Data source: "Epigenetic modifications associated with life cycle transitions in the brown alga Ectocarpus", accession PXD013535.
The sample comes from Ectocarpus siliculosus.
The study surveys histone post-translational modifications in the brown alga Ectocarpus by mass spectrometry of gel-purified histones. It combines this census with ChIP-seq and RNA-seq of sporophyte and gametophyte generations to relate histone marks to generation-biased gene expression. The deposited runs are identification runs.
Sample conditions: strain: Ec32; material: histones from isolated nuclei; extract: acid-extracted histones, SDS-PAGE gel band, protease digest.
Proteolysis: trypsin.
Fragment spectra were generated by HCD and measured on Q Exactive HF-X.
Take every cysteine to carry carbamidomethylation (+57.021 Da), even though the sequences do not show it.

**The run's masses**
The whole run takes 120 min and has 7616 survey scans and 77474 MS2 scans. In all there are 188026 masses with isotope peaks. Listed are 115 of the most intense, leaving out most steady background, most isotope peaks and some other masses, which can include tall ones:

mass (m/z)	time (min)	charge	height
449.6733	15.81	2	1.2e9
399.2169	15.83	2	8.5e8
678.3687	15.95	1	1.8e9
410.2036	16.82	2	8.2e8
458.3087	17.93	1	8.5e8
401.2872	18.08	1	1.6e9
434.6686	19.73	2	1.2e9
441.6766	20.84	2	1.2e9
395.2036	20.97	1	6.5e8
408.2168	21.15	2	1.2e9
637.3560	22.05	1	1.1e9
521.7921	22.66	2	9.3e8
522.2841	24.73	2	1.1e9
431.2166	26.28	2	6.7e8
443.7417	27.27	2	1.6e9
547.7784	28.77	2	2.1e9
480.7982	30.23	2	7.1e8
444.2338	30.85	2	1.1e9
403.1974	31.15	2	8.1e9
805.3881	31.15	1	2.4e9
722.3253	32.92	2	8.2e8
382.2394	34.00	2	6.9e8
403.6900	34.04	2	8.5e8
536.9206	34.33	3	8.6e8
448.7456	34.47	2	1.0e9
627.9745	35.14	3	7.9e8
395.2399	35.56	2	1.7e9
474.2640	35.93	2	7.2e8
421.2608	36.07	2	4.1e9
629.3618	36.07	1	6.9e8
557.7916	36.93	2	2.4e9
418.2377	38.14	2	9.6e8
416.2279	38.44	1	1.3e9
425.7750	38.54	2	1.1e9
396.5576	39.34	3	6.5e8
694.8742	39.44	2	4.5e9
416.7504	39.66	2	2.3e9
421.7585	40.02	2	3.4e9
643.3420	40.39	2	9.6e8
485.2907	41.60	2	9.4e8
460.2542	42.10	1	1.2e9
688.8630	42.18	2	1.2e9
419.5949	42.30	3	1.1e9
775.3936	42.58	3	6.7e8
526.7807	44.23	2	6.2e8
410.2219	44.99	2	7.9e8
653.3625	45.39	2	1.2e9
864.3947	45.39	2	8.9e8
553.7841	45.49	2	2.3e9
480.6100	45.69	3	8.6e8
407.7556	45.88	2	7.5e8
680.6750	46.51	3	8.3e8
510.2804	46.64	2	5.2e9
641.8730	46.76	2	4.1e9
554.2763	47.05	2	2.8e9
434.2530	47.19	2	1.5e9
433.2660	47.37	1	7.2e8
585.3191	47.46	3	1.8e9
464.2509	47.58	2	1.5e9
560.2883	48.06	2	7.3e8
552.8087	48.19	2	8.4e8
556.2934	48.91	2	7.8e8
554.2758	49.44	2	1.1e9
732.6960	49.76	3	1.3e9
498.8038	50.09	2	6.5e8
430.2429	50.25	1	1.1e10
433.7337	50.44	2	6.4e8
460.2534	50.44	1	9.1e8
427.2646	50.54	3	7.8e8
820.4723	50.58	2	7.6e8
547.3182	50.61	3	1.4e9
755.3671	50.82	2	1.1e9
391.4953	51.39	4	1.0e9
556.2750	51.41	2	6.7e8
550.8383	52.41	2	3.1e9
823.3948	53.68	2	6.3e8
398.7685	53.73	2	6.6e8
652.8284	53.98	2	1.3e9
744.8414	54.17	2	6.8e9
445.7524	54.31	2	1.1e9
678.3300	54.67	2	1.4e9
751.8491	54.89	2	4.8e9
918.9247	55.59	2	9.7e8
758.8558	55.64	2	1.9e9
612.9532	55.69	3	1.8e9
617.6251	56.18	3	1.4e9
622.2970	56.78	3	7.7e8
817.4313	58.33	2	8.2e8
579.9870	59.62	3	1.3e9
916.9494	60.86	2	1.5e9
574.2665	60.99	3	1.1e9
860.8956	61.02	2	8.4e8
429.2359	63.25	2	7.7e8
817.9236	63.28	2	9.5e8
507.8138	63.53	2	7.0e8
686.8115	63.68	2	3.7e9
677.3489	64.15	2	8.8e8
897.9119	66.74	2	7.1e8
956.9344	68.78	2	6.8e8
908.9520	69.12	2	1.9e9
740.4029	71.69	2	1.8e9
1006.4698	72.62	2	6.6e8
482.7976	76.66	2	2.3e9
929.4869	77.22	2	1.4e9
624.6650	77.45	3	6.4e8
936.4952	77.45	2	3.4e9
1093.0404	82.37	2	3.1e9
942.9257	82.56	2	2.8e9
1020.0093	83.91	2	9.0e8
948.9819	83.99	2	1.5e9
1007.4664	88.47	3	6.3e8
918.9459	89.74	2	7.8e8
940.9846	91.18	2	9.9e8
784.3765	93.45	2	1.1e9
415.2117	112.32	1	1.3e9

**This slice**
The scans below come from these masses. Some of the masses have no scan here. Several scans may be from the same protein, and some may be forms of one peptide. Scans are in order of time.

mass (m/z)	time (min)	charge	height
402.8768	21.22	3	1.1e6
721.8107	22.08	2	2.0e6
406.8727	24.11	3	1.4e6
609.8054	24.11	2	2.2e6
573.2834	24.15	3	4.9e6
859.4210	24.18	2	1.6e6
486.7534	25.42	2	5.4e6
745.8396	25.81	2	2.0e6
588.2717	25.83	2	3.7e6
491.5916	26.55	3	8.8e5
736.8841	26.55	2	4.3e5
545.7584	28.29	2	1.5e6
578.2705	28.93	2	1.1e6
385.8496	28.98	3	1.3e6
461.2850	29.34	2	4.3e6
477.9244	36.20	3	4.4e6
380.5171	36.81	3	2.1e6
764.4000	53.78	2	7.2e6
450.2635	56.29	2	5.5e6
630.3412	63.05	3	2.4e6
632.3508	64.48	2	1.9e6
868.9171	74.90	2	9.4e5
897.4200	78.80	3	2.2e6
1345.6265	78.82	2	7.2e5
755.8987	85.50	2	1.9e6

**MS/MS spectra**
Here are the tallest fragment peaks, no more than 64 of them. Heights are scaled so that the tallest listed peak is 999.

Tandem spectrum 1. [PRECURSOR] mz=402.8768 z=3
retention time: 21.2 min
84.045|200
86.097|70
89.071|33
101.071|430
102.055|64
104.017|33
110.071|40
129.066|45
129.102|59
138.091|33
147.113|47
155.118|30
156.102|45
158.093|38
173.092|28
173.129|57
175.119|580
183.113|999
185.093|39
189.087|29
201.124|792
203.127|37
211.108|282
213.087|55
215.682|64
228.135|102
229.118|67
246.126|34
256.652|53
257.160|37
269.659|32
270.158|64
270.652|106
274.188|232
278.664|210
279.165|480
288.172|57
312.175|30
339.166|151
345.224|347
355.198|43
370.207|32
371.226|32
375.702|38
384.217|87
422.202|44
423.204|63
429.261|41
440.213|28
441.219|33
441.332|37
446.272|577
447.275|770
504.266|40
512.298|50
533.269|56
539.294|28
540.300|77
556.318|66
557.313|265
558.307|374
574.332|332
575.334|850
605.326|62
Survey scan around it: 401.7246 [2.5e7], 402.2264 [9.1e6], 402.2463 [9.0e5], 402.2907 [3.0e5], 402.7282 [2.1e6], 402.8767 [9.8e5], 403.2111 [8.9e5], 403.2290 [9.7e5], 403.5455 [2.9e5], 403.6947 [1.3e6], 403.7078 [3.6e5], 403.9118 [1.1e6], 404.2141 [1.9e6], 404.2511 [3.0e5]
Suggested sequence: AQLNMHHTVR [60%] / TLAQM[Oxidation]AETAVR [10%]
More than one peptide fits the precursor and some of the fragments.
Protein: Uncharacterized protein (Esi_0211_0012, D7FR68), if the peptide is right
Interpreted peaks (first sequence): imm Q-17 at 84.045, imm L/I at 86.097, imm Q at 101.071, imm H at 110.071, y1-17 at 158.093, y1 at 175.119, y4^2 at 256.652, y2-17 at 257.160, y2 at 274.188, b6-18^2 at 339.166, y8^2 at 504.266, y4 at 512.298

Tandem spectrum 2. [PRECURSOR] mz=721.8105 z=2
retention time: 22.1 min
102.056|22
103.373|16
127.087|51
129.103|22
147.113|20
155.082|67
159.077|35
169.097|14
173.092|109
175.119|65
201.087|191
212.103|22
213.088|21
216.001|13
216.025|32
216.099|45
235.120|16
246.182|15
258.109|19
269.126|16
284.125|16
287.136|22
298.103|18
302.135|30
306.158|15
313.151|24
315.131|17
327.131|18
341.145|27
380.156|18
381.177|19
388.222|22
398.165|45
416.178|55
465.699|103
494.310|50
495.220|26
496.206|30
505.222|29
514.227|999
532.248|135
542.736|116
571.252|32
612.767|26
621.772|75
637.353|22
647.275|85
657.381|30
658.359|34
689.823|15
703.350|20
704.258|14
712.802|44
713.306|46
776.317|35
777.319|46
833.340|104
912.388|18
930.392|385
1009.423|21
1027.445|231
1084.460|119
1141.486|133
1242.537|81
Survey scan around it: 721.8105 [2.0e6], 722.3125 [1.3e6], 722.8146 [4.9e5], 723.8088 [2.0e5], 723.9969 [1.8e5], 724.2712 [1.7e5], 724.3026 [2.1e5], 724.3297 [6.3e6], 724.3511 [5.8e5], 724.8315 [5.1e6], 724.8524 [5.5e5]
Suggested sequence: AETGGPPGEDGGNER [99%]
Protein: Uncharacterized protein (Esi_0211_0012, D7FR68)
Interpreted peaks: imm E at 102.056, int(GP-28) at 127.087, int(GP) at 155.082, int(TG) at 159.077, a2 at 173.092, y1 at 175.119, b2 at 201.087, int(GGP) at 212.103, int(TGG) at 216.099, b3-18 at 284.125, y2-17 at 287.136, b3 at 302.135, int(TGGP) at 313.151, b4-18 at 341.145, int(PPGE) at 381.177, b5-18 at 398.165, b5 at 416.178, y9^2 at 465.699, b6-18 at 495.220, int(PPGED) at 496.206, y10-18^2 at 505.222, y10^2 at 514.227, y5 at 532.248, y11^2 at 542.736, y12^2 at 571.252, y13-18^2 at 612.767, y13^2 at 621.772, y6 at 647.275, p-18^2 at 712.802, p-18^2 13C at 713.306, y7 at 776.317, y8 at 833.340, y9-18 at 912.388, y9 at 930.392, y10 at 1027.445, y11 at 1084.460, y12 at 1141.486, y13 at 1242.537

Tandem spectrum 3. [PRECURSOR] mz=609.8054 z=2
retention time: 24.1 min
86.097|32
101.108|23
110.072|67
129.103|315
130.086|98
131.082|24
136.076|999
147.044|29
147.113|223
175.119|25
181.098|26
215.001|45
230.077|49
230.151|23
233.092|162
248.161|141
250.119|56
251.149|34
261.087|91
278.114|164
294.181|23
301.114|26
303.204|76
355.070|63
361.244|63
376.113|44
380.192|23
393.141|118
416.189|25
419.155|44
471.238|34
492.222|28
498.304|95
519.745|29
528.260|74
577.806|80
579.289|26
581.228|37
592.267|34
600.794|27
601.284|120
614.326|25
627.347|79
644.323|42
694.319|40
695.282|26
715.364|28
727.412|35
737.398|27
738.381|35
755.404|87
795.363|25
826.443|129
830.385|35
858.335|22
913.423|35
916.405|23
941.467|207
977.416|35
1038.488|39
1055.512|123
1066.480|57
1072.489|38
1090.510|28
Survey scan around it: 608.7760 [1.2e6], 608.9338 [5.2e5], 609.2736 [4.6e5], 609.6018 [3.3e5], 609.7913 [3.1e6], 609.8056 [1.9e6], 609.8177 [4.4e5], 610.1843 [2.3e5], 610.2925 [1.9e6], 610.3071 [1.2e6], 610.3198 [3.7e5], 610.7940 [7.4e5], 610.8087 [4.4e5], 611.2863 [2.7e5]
Suggested sequence: KLM[Oxidation]DAPEDGVK [99%]
Protein: peptidylprolyl isomerase (Esi_0197_0055, D8LHP1)
Interpreted peaks: imm L/I at 86.097, a1 at 101.108, y1-18 at 129.103, y1-17 at 130.086, y1 at 147.113, y3 at 303.204, p-64^2 at 577.806, p-18^2 at 600.794, p-17^2 at 601.284, y6 at 644.323, y7 at 715.364, y8 at 830.385, y9-64 at 913.423, b8 at 916.405, y9 at 977.416, b10 at 1072.489, y10 at 1090.510

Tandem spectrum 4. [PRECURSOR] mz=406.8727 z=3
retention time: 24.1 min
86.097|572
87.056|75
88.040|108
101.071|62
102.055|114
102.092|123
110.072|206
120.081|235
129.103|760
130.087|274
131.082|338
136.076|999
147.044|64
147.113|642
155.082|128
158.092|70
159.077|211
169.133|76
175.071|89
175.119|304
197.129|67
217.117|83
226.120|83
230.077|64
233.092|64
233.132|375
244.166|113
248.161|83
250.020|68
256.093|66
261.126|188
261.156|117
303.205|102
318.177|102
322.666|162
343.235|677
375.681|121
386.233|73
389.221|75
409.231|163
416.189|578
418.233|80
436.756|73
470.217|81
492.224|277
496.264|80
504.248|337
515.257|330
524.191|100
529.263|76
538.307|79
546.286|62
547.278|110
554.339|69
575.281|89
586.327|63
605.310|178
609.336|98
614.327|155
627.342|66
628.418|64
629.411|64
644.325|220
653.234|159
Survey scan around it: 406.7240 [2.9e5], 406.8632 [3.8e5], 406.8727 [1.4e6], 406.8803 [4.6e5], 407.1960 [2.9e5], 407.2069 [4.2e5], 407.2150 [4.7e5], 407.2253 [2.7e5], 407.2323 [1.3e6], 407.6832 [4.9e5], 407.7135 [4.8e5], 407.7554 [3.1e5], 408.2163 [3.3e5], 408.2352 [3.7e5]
The same neutral mass as scan 3, at another charge and at about the same time. Recurring here: scan 3's y1, y3 and y6.
Suggested sequence: KLM[Oxidation]DAPEDGVK [99%]
Protein: peptidylprolyl isomerase (Esi_0197_0055, D8LHP1)
Interpreted peaks: imm L/I at 86.097, imm D at 88.040, imm E at 102.055, y1-18 at 129.103, y1-17 at 130.087, y1 at 147.113, y3 at 303.205, y6^2 at 322.666, b3 at 389.221, y4 at 418.233, b4 at 504.248, y5-18 at 529.263, y5 at 547.278, b5 at 575.281, y6 at 644.325

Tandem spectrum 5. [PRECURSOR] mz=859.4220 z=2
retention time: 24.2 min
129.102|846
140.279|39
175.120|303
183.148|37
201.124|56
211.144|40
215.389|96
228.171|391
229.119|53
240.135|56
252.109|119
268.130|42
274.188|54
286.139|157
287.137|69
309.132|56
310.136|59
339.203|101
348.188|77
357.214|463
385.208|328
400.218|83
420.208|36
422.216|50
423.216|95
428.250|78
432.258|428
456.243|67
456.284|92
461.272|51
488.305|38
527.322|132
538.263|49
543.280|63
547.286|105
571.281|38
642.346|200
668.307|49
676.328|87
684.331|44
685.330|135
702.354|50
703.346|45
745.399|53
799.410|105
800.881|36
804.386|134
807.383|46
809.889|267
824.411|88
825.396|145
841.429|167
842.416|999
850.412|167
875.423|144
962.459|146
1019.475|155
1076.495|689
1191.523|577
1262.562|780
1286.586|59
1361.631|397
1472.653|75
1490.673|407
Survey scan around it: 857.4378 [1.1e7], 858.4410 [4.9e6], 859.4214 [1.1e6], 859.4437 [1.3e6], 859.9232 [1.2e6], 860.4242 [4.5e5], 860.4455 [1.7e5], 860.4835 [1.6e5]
Suggested sequence: VKEVADGGSAQEDGTVR [99%]
Protein: peptidylprolyl isomerase (Esi_0197_0055, D8LHP1)
Interpreted peaks: y1 at 175.120, int(TV) at 201.124, b2-17 at 211.144, b2 at 228.171, int(EV) at 229.119, y2 at 274.188, int(VAD) at 286.139, int(SAQ) at 287.137, b3-18 at 339.203, b3 at 357.214, b9^2 at 422.216, int(KEVA) at 428.250, y4 at 432.258, b4 at 456.284, b5 at 527.322, y5 at 547.286, b6 at 642.346, y6 at 676.328, y16-18^2 at 800.881, y7 at 804.386, y16^2 at 809.889, p-18^2 at 850.412, y8 at 875.423, y9 at 962.459, y10 at 1019.475, y11 at 1076.495, y12 at 1191.523, y13 at 1262.562, b13 at 1286.586, y14 at 1361.631, y15-18 at 1472.653, y15 at 1490.673

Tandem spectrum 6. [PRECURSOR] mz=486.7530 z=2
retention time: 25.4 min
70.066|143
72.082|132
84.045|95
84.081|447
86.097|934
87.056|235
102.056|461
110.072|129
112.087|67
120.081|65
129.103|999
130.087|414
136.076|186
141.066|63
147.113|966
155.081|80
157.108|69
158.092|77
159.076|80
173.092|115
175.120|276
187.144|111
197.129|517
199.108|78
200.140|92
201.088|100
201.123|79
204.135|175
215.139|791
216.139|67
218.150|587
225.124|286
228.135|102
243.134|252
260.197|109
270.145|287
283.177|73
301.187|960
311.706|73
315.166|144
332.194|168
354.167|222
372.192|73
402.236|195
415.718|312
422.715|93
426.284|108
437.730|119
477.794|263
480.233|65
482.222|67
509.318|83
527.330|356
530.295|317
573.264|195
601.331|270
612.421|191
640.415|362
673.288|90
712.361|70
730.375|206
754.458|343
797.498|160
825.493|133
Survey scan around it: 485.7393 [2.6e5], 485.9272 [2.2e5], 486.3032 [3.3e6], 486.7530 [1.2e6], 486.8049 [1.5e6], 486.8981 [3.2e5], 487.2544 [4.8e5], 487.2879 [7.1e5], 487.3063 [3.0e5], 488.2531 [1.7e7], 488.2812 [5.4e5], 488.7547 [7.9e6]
Suggested sequence: ELEAGATPGK [99%]
Protein: Uncharacterized protein (Esi_0211_0012, D7FR68)
Interpreted peaks: imm P at 70.066, imm E-18 at 84.045, imm K-17 at 84.081, imm L/I at 86.097, a1 at 102.056, y1-18 at 129.103, y1-17 at 130.087, y1 at 147.113, int(PG) at 155.081, int(AT) at 173.092, int(TP) at 199.108, int(EA) at 201.088, y2 at 204.135, a2 at 215.139, b2-18 at 225.124, y5-18^2 at 228.135, b2 at 243.134, int(ATP) at 270.145, y3-18 at 283.177, y3 at 301.187, b3-18 at 354.167, y4 at 402.236, b5-18 at 482.222, y6 at 530.295, y7 at 601.331, y8-18 at 712.361, y8 at 730.375
Looks chimeric with: RVAVTINAK (2+, m/z 486.30): y2 at 218.150, y3 at 332.194, b4 at 426.284, b5 at 527.330, b6 at 640.415, b7 at 754.458, b8 at 825.493

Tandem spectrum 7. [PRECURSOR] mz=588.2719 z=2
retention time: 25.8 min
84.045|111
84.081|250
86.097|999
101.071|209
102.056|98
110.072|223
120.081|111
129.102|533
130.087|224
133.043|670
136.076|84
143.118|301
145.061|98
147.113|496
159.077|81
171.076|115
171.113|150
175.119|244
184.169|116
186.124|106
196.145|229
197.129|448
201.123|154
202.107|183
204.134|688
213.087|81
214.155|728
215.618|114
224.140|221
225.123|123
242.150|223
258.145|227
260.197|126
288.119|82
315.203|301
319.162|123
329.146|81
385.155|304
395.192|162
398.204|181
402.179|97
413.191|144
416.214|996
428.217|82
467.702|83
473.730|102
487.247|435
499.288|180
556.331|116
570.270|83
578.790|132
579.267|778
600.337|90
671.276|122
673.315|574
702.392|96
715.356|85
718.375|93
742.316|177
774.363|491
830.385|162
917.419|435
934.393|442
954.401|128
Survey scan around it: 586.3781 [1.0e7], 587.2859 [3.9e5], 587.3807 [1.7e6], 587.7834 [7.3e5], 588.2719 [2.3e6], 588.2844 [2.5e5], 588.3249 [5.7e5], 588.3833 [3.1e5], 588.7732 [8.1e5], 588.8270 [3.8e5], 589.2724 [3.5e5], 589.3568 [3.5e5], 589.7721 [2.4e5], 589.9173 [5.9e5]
Suggested sequence: QLCTGEAPDGK [99%]
Protein: peptidylprolyl isomerase (Esi_0197_0055, D8LHP1)
Interpreted peaks: imm E-18 at 84.045, imm K-17 at 84.081, imm L/I at 86.097, a1 at 101.071, imm E at 102.056, y1-18 at 129.102, y1-17 at 130.087, imm C(cam) at 133.043, y1 at 147.113, int(TG) at 159.077, y2-18 at 186.124, y2 at 204.134, int(PD) at 213.087, a2 at 214.155, b2-18 at 224.140, b2-17 at 225.123, b2 at 242.150, int(TGE) at 288.119, y3 at 319.162, b3-17 at 385.155, y4-18 at 398.204, b3 at 402.179, y4 at 416.214, y9^2 at 467.702, y5 at 487.247, p-18^2 at 579.267, b6-18 at 671.276, y7 at 673.315, b7-18 at 742.316, y8 at 774.363, y9 at 934.393, b9-18 at 954.401

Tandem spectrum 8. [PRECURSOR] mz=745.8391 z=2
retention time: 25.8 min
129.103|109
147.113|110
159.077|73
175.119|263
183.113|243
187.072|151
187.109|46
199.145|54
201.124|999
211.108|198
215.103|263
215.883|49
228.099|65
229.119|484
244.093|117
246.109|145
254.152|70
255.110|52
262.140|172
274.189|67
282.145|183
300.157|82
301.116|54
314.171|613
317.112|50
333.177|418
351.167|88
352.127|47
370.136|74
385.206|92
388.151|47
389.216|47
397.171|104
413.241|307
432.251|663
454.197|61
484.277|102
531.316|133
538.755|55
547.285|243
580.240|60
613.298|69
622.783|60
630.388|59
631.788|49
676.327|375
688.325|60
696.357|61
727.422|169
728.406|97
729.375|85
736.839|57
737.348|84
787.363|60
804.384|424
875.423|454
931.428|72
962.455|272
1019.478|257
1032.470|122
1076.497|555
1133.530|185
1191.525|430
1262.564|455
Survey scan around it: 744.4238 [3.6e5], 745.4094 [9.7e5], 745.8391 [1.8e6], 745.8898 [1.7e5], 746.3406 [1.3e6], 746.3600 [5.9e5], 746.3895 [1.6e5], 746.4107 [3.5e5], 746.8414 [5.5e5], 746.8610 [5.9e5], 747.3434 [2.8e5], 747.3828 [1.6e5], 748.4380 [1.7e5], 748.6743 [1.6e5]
Relative to scan 5, this peptide measures about 227.17 Da lighter. The peaks in common include scan 5's y6, y7, y8, y9, y10, y11, y12 and y13. Shifted by that mass: scan 5's b4 to 229.119 (b2 here), b5 to 300.157 (b3 here).
Suggested sequence: EVADGGSAQEDGTVR [99%]
Protein: peptidylprolyl isomerase (Esi_0197_0055, D8LHP1)
Interpreted peaks: int(SA) at 159.077, y1 at 175.119, int(AD) at 187.072, a2 at 201.124, b2-18 at 211.108, b2 at 229.119, int(ADG) at 244.093, y2 at 274.189, b3-18 at 282.145, b3 at 300.157, int(ADGG) at 301.116, int(DGGS) at 317.112, b4-18 at 397.171, b5-18 at 454.197, y11^2 at 538.755, y5 at 547.285, y13-18^2 at 622.783, y13^2 at 631.788, y6 at 676.327, p-18^2 at 736.839, y7-17 at 787.363, y7 at 804.384, y8 at 875.423, y9 at 962.455, y10 at 1019.478, y11 at 1076.497, y12 at 1191.525, y13 at 1262.564

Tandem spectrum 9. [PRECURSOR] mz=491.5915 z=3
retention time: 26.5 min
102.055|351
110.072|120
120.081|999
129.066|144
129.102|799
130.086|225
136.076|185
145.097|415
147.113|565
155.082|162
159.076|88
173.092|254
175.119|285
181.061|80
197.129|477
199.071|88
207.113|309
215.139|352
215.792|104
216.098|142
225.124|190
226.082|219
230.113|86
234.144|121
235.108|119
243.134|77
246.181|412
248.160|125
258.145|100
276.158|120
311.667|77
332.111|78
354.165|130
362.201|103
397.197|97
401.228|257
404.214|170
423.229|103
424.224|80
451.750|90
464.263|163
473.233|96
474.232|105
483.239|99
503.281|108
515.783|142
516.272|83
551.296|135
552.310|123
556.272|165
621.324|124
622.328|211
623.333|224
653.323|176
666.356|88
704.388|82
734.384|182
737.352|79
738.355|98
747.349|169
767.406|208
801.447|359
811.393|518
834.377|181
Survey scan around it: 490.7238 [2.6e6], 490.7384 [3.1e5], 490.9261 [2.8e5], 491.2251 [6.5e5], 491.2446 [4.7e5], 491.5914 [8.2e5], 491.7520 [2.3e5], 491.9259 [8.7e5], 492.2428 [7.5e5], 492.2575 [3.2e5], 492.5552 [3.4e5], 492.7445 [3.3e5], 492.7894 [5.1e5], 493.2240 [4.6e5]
Against scan 6, this peptide measures about 500.26 Da heavier. The peaks in common include that scan's b2 and y1. Moved by the same mass: scan 6's y2 to 704.388 (y7 here), y3 to 801.447 (y8 here).
Suggested sequence: ELEAGATPGKGTDVK [99%]
Protein: Uncharacterized protein (Esi_0211_0012, D7FR68)
Interpreted peaks: a1 at 102.055, y1-18 at 129.102, y1-17 at 130.086, y1 at 147.113, a2 at 215.139, b2-18 at 225.124, int(GAT) at 230.113, b2 at 243.134, y2 at 246.181, b3-18 at 354.165, y8^2 at 401.228, y9^2 at 451.750, y11^2 at 515.783, y12^2 at 551.296, int(PGKGTD) at 556.272, y7 at 704.388, y8 at 801.447

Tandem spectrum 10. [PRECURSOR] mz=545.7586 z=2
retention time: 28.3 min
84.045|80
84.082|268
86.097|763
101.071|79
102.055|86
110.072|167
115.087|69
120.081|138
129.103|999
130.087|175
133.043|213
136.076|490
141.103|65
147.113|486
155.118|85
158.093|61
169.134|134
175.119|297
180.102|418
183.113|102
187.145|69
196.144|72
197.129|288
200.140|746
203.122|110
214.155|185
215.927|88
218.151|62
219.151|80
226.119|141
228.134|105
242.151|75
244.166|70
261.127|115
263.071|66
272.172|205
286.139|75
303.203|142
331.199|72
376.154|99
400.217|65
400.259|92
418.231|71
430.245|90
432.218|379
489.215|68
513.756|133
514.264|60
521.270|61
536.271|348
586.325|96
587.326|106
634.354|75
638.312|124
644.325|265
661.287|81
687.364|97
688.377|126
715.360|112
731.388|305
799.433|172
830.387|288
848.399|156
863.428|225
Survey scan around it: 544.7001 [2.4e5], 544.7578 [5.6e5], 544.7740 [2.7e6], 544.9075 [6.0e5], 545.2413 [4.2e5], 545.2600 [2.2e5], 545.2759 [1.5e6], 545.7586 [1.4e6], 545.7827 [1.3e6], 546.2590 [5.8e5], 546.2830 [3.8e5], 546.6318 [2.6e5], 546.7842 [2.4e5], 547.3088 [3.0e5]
Against scan 3, this peptide measures about 128.09 Da lighter. The peaks in common include that scan's y1, y3, y6, y7 and y8.
Suggested sequence: LM[Oxidation]DAPEDGVK [99%]
Protein: peptidylprolyl isomerase (Esi_0197_0055, D8LHP1)
Interpreted peaks: imm E-18 at 84.045, imm K-17 at 84.082, imm L/I at 86.097, imm E at 102.055, y1-18 at 129.103, y1-17 at 130.087, y1 at 147.113, b2-64 at 197.129, b2 at 261.127, y3 at 303.203, b3 at 376.154, y4-18 at 400.217, y4 at 418.231, y9^2 at 489.215, p-64^2 at 513.756, y6 at 644.325, y7 at 715.360, y8 at 830.387

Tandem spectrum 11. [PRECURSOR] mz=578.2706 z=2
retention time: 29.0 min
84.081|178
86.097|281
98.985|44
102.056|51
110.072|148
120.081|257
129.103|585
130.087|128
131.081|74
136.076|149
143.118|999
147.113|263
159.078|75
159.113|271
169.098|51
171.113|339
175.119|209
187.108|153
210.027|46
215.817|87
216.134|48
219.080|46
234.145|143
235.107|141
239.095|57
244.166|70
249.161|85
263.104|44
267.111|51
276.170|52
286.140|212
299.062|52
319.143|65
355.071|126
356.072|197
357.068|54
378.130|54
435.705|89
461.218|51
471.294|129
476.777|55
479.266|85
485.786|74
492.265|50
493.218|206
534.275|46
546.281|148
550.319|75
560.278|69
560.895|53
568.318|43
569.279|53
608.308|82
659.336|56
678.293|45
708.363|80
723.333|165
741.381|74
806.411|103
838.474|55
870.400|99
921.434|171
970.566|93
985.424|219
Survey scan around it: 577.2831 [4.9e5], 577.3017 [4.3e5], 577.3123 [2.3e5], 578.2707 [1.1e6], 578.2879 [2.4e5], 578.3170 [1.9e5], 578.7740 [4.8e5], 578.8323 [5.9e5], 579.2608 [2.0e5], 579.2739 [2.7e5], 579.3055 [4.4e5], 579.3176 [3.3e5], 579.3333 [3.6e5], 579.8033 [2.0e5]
Suggested sequence: GIDFDEGM[Oxidation]KK [99%]
Protein: peptidylprolyl isomerase (Esi_0197_0055, D8LHP1)
Interpreted peaks: imm K-17 at 84.081, imm L/I at 86.097, imm E at 102.056, imm F at 120.081, y1-18 at 129.103, y1-17 at 130.087, a2 at 143.118, y1 at 147.113, b2 at 171.113, int(DF-28) at 235.107, int(DF) at 263.104, b3 at 286.140, int(DFD) at 378.130, y7^2 at 435.705, y8-64^2 at 461.218, y4 at 479.266, y8^2 at 493.218, y5 at 608.308, y6-64 at 659.336, y6 at 723.333, y7 at 870.400, y8-64 at 921.434, y8 at 985.424

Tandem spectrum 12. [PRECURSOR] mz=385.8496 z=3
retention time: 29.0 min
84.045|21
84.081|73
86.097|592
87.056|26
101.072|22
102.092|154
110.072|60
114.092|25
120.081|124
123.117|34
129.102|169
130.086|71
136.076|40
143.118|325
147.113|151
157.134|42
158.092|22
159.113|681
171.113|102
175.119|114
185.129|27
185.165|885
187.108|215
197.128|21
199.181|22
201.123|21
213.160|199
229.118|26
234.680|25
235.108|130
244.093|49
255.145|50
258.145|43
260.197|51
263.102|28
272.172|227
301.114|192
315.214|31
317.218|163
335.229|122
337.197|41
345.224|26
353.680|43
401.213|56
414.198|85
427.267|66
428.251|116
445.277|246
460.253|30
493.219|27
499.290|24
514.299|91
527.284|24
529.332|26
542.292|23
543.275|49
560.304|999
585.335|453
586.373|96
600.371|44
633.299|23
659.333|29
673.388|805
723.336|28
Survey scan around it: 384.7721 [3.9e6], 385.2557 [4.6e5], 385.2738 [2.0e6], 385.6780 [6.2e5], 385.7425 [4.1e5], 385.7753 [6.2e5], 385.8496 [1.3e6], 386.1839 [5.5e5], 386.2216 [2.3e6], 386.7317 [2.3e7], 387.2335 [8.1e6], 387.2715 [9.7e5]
The same neutral mass as scan 11, at another charge and at about the same time. Shared peaks include that scan's b2, y1, y6 and y8^2.
Suggested sequence: GIDFDEGM[Oxidation]KK [85%]
Protein: peptidylprolyl isomerase (Esi_0197_0055, D8LHP1)
Interpreted peaks: imm E-18 at 84.045, imm K-17 at 84.081, imm L/I at 86.097, imm F at 120.081, y1-18 at 129.102, y1-17 at 130.086, a2 at 143.118, y1 at 147.113, b2 at 171.113, a3 at 258.145, y8^2 at 493.219, y6-64 at 659.333, y6 at 723.336

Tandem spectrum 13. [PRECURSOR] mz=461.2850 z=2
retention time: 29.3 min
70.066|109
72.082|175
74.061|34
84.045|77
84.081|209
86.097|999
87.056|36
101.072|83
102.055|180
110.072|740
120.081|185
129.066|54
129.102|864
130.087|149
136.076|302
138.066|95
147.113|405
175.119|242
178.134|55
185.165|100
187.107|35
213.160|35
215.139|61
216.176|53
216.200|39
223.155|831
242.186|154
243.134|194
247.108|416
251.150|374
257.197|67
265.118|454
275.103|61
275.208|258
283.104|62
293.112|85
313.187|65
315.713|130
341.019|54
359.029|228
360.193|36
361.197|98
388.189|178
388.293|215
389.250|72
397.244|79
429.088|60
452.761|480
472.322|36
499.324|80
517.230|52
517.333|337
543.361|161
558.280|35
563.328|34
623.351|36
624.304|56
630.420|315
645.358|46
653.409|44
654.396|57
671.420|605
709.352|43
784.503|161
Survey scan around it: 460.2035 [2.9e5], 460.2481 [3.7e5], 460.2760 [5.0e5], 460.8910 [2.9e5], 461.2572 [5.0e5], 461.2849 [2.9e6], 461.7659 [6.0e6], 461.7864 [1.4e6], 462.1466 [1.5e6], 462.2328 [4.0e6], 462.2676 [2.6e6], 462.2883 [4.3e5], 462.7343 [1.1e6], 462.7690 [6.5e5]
Suggested sequence: HIQAIIAR [99%]
Protein: Uncharacterized protein (Esi_0211_0012, D7FR68)
Interpreted peaks: imm Q-17 at 84.045, imm L/I at 86.097, imm Q at 101.072, imm H at 110.072, y1 at 175.119, a2 at 223.155, b2 at 251.150, int(IQA) at 313.187, b3-18 at 361.197, y4 at 472.322, y5 at 543.361, b5 at 563.328, y6-17 at 654.396, y6 at 671.420, y7 at 784.503

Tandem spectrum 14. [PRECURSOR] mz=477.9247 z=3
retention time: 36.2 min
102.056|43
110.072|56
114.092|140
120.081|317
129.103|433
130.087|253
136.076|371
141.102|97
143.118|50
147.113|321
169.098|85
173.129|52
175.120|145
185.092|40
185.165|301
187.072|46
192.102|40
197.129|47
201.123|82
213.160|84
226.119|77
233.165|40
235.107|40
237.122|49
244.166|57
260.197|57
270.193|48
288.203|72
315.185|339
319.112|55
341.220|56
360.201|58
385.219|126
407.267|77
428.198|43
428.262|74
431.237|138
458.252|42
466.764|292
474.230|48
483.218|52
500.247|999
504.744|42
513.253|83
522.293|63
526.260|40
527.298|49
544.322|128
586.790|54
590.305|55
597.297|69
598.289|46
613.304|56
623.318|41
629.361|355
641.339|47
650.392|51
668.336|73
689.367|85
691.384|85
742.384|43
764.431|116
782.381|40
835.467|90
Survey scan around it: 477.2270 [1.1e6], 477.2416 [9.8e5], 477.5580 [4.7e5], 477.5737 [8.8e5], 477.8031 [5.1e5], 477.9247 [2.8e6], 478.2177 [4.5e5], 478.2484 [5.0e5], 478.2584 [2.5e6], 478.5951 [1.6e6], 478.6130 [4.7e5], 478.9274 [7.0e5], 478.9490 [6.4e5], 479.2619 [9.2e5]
Suggested sequence: RLDDPANKDFLK [99%]
Protein: Uncharacterized protein (Esi_0211_0012, D7FR68)
Interpreted peaks: imm F at 120.081, y1-18 at 129.103, y1-17 at 130.087, int(PA-28) at 141.102, y1 at 147.113, int(PA) at 169.098, y2 at 260.197, b2 at 270.193, b3 at 385.219, y3 at 407.267, y8-17^2 at 458.252, y8^2 at 466.764, b4-17 at 483.218, b4 at 500.247, b9-17^2 at 504.744, b9^2 at 513.253, y4 at 522.293, int(PANKD) at 526.260, b10^2 at 586.790, b5 at 597.297, y5 at 650.392, b6 at 668.336, y6 at 764.431, b7 at 782.381, y7 at 835.467

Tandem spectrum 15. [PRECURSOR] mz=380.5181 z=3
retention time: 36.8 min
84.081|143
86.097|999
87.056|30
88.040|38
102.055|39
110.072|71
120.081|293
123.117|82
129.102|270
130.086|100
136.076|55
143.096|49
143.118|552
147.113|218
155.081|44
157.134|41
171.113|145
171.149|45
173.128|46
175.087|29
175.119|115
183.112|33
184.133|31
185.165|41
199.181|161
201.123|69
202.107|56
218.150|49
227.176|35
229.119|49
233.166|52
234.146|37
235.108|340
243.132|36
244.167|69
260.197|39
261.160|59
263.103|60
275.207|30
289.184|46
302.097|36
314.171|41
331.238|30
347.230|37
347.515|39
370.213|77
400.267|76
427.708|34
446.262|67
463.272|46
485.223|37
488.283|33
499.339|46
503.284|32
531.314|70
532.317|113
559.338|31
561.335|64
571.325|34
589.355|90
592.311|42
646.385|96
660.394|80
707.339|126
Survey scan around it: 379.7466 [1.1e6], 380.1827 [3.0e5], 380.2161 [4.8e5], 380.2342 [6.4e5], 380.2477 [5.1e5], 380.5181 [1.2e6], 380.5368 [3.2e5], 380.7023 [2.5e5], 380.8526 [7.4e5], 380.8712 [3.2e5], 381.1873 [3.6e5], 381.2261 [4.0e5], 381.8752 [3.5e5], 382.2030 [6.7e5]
Relative to scan 11, the neutral mass is about 15.99 Da lighter. The peaks in common include that scan's b2 and y1. Moved by the same mass, divided by the ion's charge: scan 11's y4 to 463.272, y5 to 592.311, y6 to 707.339, y7^2 to 427.708, y8^2 to 485.223.
Suggested sequence: GIDFDEGMKK [99%]
Protein: peptidylprolyl isomerase (Esi_0197_0055, D8LHP1)
Interpreted peaks: imm K-17 at 84.081, imm L/I at 86.097, imm D at 88.040, imm E at 102.055, imm F at 120.081, y1-18 at 129.102, y1-17 at 130.086, a2 at 143.118, y1 at 147.113, b2 at 171.113, int(ID-28) at 201.123, int(ID) at 229.119, int(DF-28) at 235.108, int(DF) at 263.103, y2 at 275.207, int(DEG) at 302.097, y7^2 at 427.708, y4 at 463.272, y8^2 at 485.223, y5 at 592.311, y6 at 707.339

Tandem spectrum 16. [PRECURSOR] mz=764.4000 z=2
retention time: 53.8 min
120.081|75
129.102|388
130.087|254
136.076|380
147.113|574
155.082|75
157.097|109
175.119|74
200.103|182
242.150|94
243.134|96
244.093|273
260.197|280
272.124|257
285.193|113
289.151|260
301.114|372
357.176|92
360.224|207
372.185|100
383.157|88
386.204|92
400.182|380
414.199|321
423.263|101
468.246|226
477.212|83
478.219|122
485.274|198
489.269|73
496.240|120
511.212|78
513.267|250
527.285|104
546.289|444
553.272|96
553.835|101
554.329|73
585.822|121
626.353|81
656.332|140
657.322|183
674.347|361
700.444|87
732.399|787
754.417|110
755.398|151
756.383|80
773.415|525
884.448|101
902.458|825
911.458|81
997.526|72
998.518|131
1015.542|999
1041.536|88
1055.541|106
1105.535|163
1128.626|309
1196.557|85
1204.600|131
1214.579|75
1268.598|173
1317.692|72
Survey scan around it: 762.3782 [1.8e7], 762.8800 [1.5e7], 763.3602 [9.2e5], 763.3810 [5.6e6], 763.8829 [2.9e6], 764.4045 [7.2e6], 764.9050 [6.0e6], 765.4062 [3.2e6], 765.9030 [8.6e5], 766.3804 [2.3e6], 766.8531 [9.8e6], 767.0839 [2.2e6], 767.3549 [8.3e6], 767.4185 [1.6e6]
Suggested sequence: VGDQLLEVQGENVK [90%]
Protein: peptidylprolyl isomerase (Esi_0197_0055, D8LHP1)
Interpreted peaks: a2 at 129.102, y1-17 at 130.087, y1 at 147.113, b2 at 157.097, int(QL) at 242.150, int(DQ) at 244.093, b3 at 272.124, int(GDQ) at 301.114, int(DQL) at 357.176, y3 at 360.224, a4 at 372.185, b4-17 at 383.157, b4 at 400.182, int(GDQL) at 414.199, a5 at 485.274, y4 at 489.269, b5-17 at 496.240, b5 at 513.267, y5 at 546.289, b6 at 626.353, y6-18 at 656.332, y6-17 at 657.322, y6 at 674.347, b7 at 755.398, y7-17 at 756.383, y7 at 773.415, y8-18 at 884.448, y8 at 902.458, y9-18 at 997.526, y9-17 at 998.518, y9 at 1015.542, y10 at 1128.626
Looks chimeric with: LEDM[Oxidation]RIPYAYLK (2+, m/z 764.40): b2 at 243.134, y2 at 260.197, y3 at 423.263, y6 at 754.417, b9 at 1105.535, b10 at 1268.598

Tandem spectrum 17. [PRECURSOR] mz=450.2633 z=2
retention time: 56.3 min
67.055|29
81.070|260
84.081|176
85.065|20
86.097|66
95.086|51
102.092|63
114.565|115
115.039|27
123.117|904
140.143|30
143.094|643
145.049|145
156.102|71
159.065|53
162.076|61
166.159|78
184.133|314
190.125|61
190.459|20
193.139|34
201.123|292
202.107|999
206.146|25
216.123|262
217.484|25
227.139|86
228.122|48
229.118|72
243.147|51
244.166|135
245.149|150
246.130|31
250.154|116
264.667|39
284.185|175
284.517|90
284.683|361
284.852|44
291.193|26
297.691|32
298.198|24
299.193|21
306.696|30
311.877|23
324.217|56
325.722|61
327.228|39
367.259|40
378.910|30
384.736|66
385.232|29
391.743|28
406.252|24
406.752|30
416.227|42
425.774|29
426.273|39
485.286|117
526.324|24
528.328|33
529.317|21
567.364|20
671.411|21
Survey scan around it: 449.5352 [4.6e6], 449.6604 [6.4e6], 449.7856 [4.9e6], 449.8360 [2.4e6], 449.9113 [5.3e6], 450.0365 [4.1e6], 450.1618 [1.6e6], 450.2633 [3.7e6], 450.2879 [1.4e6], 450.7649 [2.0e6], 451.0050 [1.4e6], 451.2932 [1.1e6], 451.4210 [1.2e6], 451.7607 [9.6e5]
Suggested sequence: no confident match

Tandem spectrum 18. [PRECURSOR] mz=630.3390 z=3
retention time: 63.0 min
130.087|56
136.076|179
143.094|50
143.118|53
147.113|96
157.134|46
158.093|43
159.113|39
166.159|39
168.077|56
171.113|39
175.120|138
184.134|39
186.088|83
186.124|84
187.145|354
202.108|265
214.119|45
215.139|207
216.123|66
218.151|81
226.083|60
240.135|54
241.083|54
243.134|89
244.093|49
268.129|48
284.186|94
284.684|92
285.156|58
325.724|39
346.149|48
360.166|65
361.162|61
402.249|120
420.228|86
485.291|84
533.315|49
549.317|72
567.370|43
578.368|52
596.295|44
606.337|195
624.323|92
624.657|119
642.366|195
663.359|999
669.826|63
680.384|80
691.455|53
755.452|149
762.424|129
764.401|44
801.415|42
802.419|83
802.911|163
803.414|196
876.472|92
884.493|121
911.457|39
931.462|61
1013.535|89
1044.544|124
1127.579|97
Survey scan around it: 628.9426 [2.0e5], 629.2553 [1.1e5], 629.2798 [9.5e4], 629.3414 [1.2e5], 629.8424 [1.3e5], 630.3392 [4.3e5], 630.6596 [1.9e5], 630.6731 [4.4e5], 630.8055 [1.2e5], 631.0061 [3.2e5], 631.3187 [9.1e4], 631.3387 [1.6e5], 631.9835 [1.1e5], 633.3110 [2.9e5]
Suggested sequence: KPM[Oxidation]GLVLEENVGGFGGLR [99%]
Protein: peptidylprolyl isomerase (Esi_0197_0055, D8LHP1)
Interpreted peaks: int(GL-28) at 143.118, y1-17 at 158.093, int(GL) at 171.113, y1 at 175.120, int(NV-28) at 186.124, int(NV) at 214.119, int(LE-28) at 215.139, int(EN-18) at 226.083, int(LE) at 243.134, int(EN) at 244.093, y4 at 402.249, y5 at 549.317, b6-64 at 578.368, y6 at 606.337, y12^2 at 624.323, p-17^3 at 624.657, b6 at 642.366, y7 at 663.359, b7-64 at 691.455, b7 at 755.452, y8 at 762.424, y9 at 876.472, b8 at 884.493, b9 at 1013.535, b10 at 1127.579

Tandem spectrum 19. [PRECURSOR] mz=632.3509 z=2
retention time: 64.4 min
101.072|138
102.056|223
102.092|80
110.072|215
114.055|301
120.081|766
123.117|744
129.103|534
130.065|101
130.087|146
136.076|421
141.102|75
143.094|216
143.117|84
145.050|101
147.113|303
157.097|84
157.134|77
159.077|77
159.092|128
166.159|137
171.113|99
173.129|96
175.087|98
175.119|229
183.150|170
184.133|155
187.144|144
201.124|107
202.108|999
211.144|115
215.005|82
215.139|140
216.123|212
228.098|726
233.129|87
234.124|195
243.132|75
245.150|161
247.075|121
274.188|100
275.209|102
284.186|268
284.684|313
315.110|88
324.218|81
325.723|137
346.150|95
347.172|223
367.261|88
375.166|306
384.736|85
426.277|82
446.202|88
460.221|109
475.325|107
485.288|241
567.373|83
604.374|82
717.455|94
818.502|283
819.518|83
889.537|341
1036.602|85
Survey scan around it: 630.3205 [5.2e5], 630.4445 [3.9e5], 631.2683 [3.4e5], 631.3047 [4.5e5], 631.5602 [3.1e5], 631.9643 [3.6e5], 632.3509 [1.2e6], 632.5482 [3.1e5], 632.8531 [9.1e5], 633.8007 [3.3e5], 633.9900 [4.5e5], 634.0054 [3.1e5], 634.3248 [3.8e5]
Suggested sequence: [Acetyl]-ANFATLESLKK [99%]
Protein: Uncharacterized protein (Esi_0211_0012, D7FR68)
Interpreted peaks: imm E at 102.056, b1 at 114.055, imm F at 120.081, y1-18 at 129.103, y1-17 at 130.087, y1 at 147.113, b2 at 228.098, y2 at 275.209, a3 at 347.172, b3 at 375.166, b4 at 446.202, y4 at 475.325, y5 at 604.374, y6 at 717.455, y7 at 818.502, y8 at 889.537, y9 at 1036.602

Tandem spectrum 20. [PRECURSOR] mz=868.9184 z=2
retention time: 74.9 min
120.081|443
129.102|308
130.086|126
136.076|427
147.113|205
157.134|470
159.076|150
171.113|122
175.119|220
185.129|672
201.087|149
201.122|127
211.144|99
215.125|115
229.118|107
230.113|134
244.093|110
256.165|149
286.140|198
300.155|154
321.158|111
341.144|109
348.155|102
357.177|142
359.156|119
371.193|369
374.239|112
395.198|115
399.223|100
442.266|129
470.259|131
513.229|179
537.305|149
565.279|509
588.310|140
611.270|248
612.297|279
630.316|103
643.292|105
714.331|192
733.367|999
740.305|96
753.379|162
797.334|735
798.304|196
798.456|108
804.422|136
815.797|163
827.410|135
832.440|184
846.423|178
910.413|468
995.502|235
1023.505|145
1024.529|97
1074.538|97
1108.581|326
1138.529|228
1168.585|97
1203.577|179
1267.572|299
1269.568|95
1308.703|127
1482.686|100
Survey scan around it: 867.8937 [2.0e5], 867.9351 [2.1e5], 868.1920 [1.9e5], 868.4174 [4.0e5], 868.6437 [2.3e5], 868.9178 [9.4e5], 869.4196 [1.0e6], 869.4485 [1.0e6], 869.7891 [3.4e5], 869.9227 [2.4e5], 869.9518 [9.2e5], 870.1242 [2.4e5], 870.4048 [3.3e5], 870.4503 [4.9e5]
Suggested sequence: ALADVEDILGESEM[Oxidation]TK [99%]
Protein: Tripeptidyl-peptidase 2 (Esi_0004_0272, D8LMK5)
Interpreted peaks: y1-18 at 129.102, y1-17 at 130.086, y1 at 147.113, a2 at 157.134, b2 at 185.129, b3 at 256.165, int(ADV) at 286.140, int(LAD) at 300.155, b4 at 371.193, y3 at 395.198, int(LADV) at 399.223, a5 at 442.266, b5 at 470.259, y5 at 611.270, b7 at 714.331, y7 at 797.334, b8 at 827.410, y8-64 at 846.423, y8 at 910.413, y9 at 1023.505, y10-64 at 1074.538, y10 at 1138.529, y11-64 at 1203.577, y11 at 1267.572

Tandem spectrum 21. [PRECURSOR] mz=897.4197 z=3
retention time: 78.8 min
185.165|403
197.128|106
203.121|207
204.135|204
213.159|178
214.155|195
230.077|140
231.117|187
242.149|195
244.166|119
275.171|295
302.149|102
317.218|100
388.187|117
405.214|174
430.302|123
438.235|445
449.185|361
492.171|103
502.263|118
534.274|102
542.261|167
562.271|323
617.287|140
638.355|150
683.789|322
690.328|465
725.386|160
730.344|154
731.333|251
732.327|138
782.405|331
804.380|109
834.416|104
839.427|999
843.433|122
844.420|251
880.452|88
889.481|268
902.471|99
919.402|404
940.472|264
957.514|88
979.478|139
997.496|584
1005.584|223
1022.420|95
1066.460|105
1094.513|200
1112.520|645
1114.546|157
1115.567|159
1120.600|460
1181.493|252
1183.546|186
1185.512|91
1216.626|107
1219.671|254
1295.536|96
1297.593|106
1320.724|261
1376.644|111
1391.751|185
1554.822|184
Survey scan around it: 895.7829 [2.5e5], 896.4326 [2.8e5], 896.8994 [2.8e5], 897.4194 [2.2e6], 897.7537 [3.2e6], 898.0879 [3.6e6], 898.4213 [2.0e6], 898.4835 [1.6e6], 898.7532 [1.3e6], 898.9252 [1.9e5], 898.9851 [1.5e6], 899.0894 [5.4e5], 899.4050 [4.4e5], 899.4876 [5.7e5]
Suggested sequence: VIPGFM[Oxidation]LQGGDFDNADGTGGSSIYGAK [99%]
Protein: peptidylprolyl isomerase (Esi_0197_0055, D8LHP1)
Interpreted peaks: a2 at 185.165, b2 at 213.159, int(GGD) at 230.077, y3 at 275.171, int(PGF) at 302.149, int(IYGA) at 405.214, y4 at 438.235, int(PGFM[Oxidation]) at 449.185, int(DFDN) at 492.171, int(PGFM[Oxidation]L) at 562.271, y6 at 638.355, int(PGFM[Oxidation]LQ) at 690.328, y7 at 725.386, y8 at 782.405, y9 at 839.427, b8 at 902.471, y10 at 940.472, y11-18 at 979.478, y11 at 997.496, y12-18 at 1094.513, y12 at 1112.520, y13 at 1183.546, y14 at 1297.593

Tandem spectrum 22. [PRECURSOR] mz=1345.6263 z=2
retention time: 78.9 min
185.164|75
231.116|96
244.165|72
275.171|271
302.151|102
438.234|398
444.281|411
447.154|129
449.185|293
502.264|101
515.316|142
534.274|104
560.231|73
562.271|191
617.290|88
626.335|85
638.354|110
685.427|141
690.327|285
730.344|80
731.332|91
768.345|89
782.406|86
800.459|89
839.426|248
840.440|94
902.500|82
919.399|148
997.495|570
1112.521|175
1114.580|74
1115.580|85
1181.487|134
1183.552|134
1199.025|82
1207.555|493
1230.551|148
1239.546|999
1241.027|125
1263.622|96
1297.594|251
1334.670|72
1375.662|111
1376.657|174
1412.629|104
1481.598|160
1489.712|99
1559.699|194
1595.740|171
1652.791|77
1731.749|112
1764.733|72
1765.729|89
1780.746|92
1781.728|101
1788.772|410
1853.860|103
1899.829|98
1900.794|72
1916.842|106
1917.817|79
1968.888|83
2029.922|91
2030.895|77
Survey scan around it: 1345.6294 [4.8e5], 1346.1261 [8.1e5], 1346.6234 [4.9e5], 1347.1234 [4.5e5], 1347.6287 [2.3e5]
Same neutral mass as scan 21, in a different charge state and at about the same time. Recurring here: scan 21's y4, y6, y8, y9, y11, y12, y13 and y14.
Suggested sequence: VIPGFM[Oxidation]LQGGDFDNADGTGGSSIYGAK [99%]
Protein: peptidylprolyl isomerase (Esi_0197_0055, D8LHP1)
Interpreted peaks: a2 at 185.164, y3 at 275.171, int(PGF) at 302.151, y4 at 438.234, int(PGFM[Oxidation]) at 449.185, int(PGFM[Oxidation]L) at 562.271, y6 at 638.354, int(PGFM[Oxidation]LQ) at 690.327, y8 at 782.406, y9 at 839.426, y11 at 997.495, y12 at 1112.521, y13 at 1183.552, y25-64^2 at 1207.555, y25-18^2 at 1230.551, y25^2 at 1239.546, y14 at 1297.594, y15 at 1412.629, y16 at 1559.699, y18 at 1731.749, y19 at 1788.772, y20 at 1916.842, y21 at 2029.922

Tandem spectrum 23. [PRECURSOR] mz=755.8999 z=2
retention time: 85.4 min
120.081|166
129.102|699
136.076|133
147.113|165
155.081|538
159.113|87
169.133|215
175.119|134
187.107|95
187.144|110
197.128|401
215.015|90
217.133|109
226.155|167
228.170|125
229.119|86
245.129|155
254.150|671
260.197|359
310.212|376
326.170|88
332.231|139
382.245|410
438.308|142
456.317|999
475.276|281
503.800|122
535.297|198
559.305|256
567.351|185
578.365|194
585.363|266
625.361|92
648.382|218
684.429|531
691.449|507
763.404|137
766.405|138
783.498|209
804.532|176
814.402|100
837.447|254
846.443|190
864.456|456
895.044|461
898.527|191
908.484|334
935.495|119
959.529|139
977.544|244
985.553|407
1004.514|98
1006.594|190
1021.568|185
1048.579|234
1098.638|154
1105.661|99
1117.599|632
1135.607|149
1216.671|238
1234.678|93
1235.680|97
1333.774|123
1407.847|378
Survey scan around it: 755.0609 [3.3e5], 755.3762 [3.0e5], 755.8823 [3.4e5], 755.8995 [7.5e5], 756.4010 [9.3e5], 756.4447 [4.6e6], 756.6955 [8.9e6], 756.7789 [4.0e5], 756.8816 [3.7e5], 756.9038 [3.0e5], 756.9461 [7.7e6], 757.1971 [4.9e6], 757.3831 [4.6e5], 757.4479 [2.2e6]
Suggested sequence: ASSPFLAAYSDLLR [90%]
Protein: Tripeptidyl-peptidase 2 (Esi_0004_0272, D8LMK5)
Interpreted peaks: imm F at 120.081, imm Y at 136.076, y1 at 175.119, y6 at 766.405, y7 at 837.447, y8 at 908.484, y9 at 1021.568
Looks chimeric with: IGQVHLDTLASVPGVKPVIISDVVEPVLK (4+, m/z 756.44): y1 at 147.113, y2 at 260.197, y4 at 456.317, b5 at 535.297, y5 at 585.363, b6 at 648.382, y6 at 684.429, y7 at 783.498, b8 at 864.456, y8 at 898.527, b9 at 977.544, y9 at 985.553, b10 at 1048.579, y10 at 1098.638, b11 at 1135.607, b12 at 1234.678, y13 at 1407.847

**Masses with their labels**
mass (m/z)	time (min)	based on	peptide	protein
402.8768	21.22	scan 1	AQLNMHHTVR (uncertain)	Uncharacterized protein (D7FR68), if the peptide is right
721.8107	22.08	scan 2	AETGGPPGEDGGNER	Uncharacterized protein (D7FR68)
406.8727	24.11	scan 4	KLM[Oxidation]DAPEDGVK	peptidylprolyl isomerase (D8LHP1)
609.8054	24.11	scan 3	KLM[Oxidation]DAPEDGVK	peptidylprolyl isomerase (D8LHP1)
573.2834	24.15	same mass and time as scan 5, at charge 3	VKEVADGGSAQEDGTVR	peptidylprolyl isomerase (D8LHP1)
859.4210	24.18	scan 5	VKEVADGGSAQEDGTVR	peptidylprolyl isomerase (D8LHP1)
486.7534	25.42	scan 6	ELEAGATPGK	Uncharacterized protein (D7FR68)
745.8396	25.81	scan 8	EVADGGSAQEDGTVR	peptidylprolyl isomerase (D8LHP1)
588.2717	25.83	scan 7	QLCTGEAPDGK	peptidylprolyl isomerase (D8LHP1)
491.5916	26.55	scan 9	ELEAGATPGKGTDVK	Uncharacterized protein (D7FR68)
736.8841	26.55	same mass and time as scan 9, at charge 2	ELEAGATPGKGTDVK	Uncharacterized protein (D7FR68)
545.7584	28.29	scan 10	LM[Oxidation]DAPEDGVK	peptidylprolyl isomerase (D8LHP1)
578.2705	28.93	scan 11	GIDFDEGM[Oxidation]KK	peptidylprolyl isomerase (D8LHP1)
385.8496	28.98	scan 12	GIDFDEGM[Oxidation]KK	peptidylprolyl isomerase (D8LHP1)
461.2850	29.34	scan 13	HIQAIIAR	Uncharacterized protein (D7FR68)
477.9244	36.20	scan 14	RLDDPANKDFLK	Uncharacterized protein (D7FR68)
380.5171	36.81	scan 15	GIDFDEGMKK	peptidylprolyl isomerase (D8LHP1)
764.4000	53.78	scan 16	VGDQLLEVQGENVK	peptidylprolyl isomerase (D8LHP1)
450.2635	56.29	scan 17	unassigned	-
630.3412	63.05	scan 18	KPM[Oxidation]GLVLEENVGGFGGLR	peptidylprolyl isomerase (D8LHP1)
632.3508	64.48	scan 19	[Acetyl]-ANFATLESLKK	Uncharacterized protein (D7FR68)
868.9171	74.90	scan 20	ALADVEDILGESEM[Oxidation]TK	Tripeptidyl-peptidase 2 (D8LMK5)
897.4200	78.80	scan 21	VIPGFM[Oxidation]LQGGDFDNADGTGGSSIYGAK	peptidylprolyl isomerase (D8LHP1)
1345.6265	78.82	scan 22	VIPGFM[Oxidation]LQGGDFDNADGTGGSSIYGAK	peptidylprolyl isomerase (D8LHP1)
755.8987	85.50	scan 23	ASSPFLAAYSDLLR	Tripeptidyl-peptidase 2 (D8LMK5)

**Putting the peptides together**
- Scans 2, 6, 9, 13, 14 and 19: 6 peptides of Uncharacterized protein (Esi_0211_0012, D7FR68). These scans cover residues 2-12, 67-81, 101-112, 122-136 and 216-223 of its 264 residues. Scan 1 may belong here too.
- Scans 3, 4, 5, 7, 8, 10, 11, 12, 15, 16, 18, 21 and 22: 9 peptides of peptidylprolyl isomerase (Esi_0197_0055, D8LHP1). These scans cover residues 92-160, 208-218 and 228-254 of its 336 residues.
- Scans 20 and 23: 2 peptides of Tripeptidyl-peptidase 2 (Esi_0004_0272, D8LMK5). These scans cover residues 1277-1306 of its 1387 residues.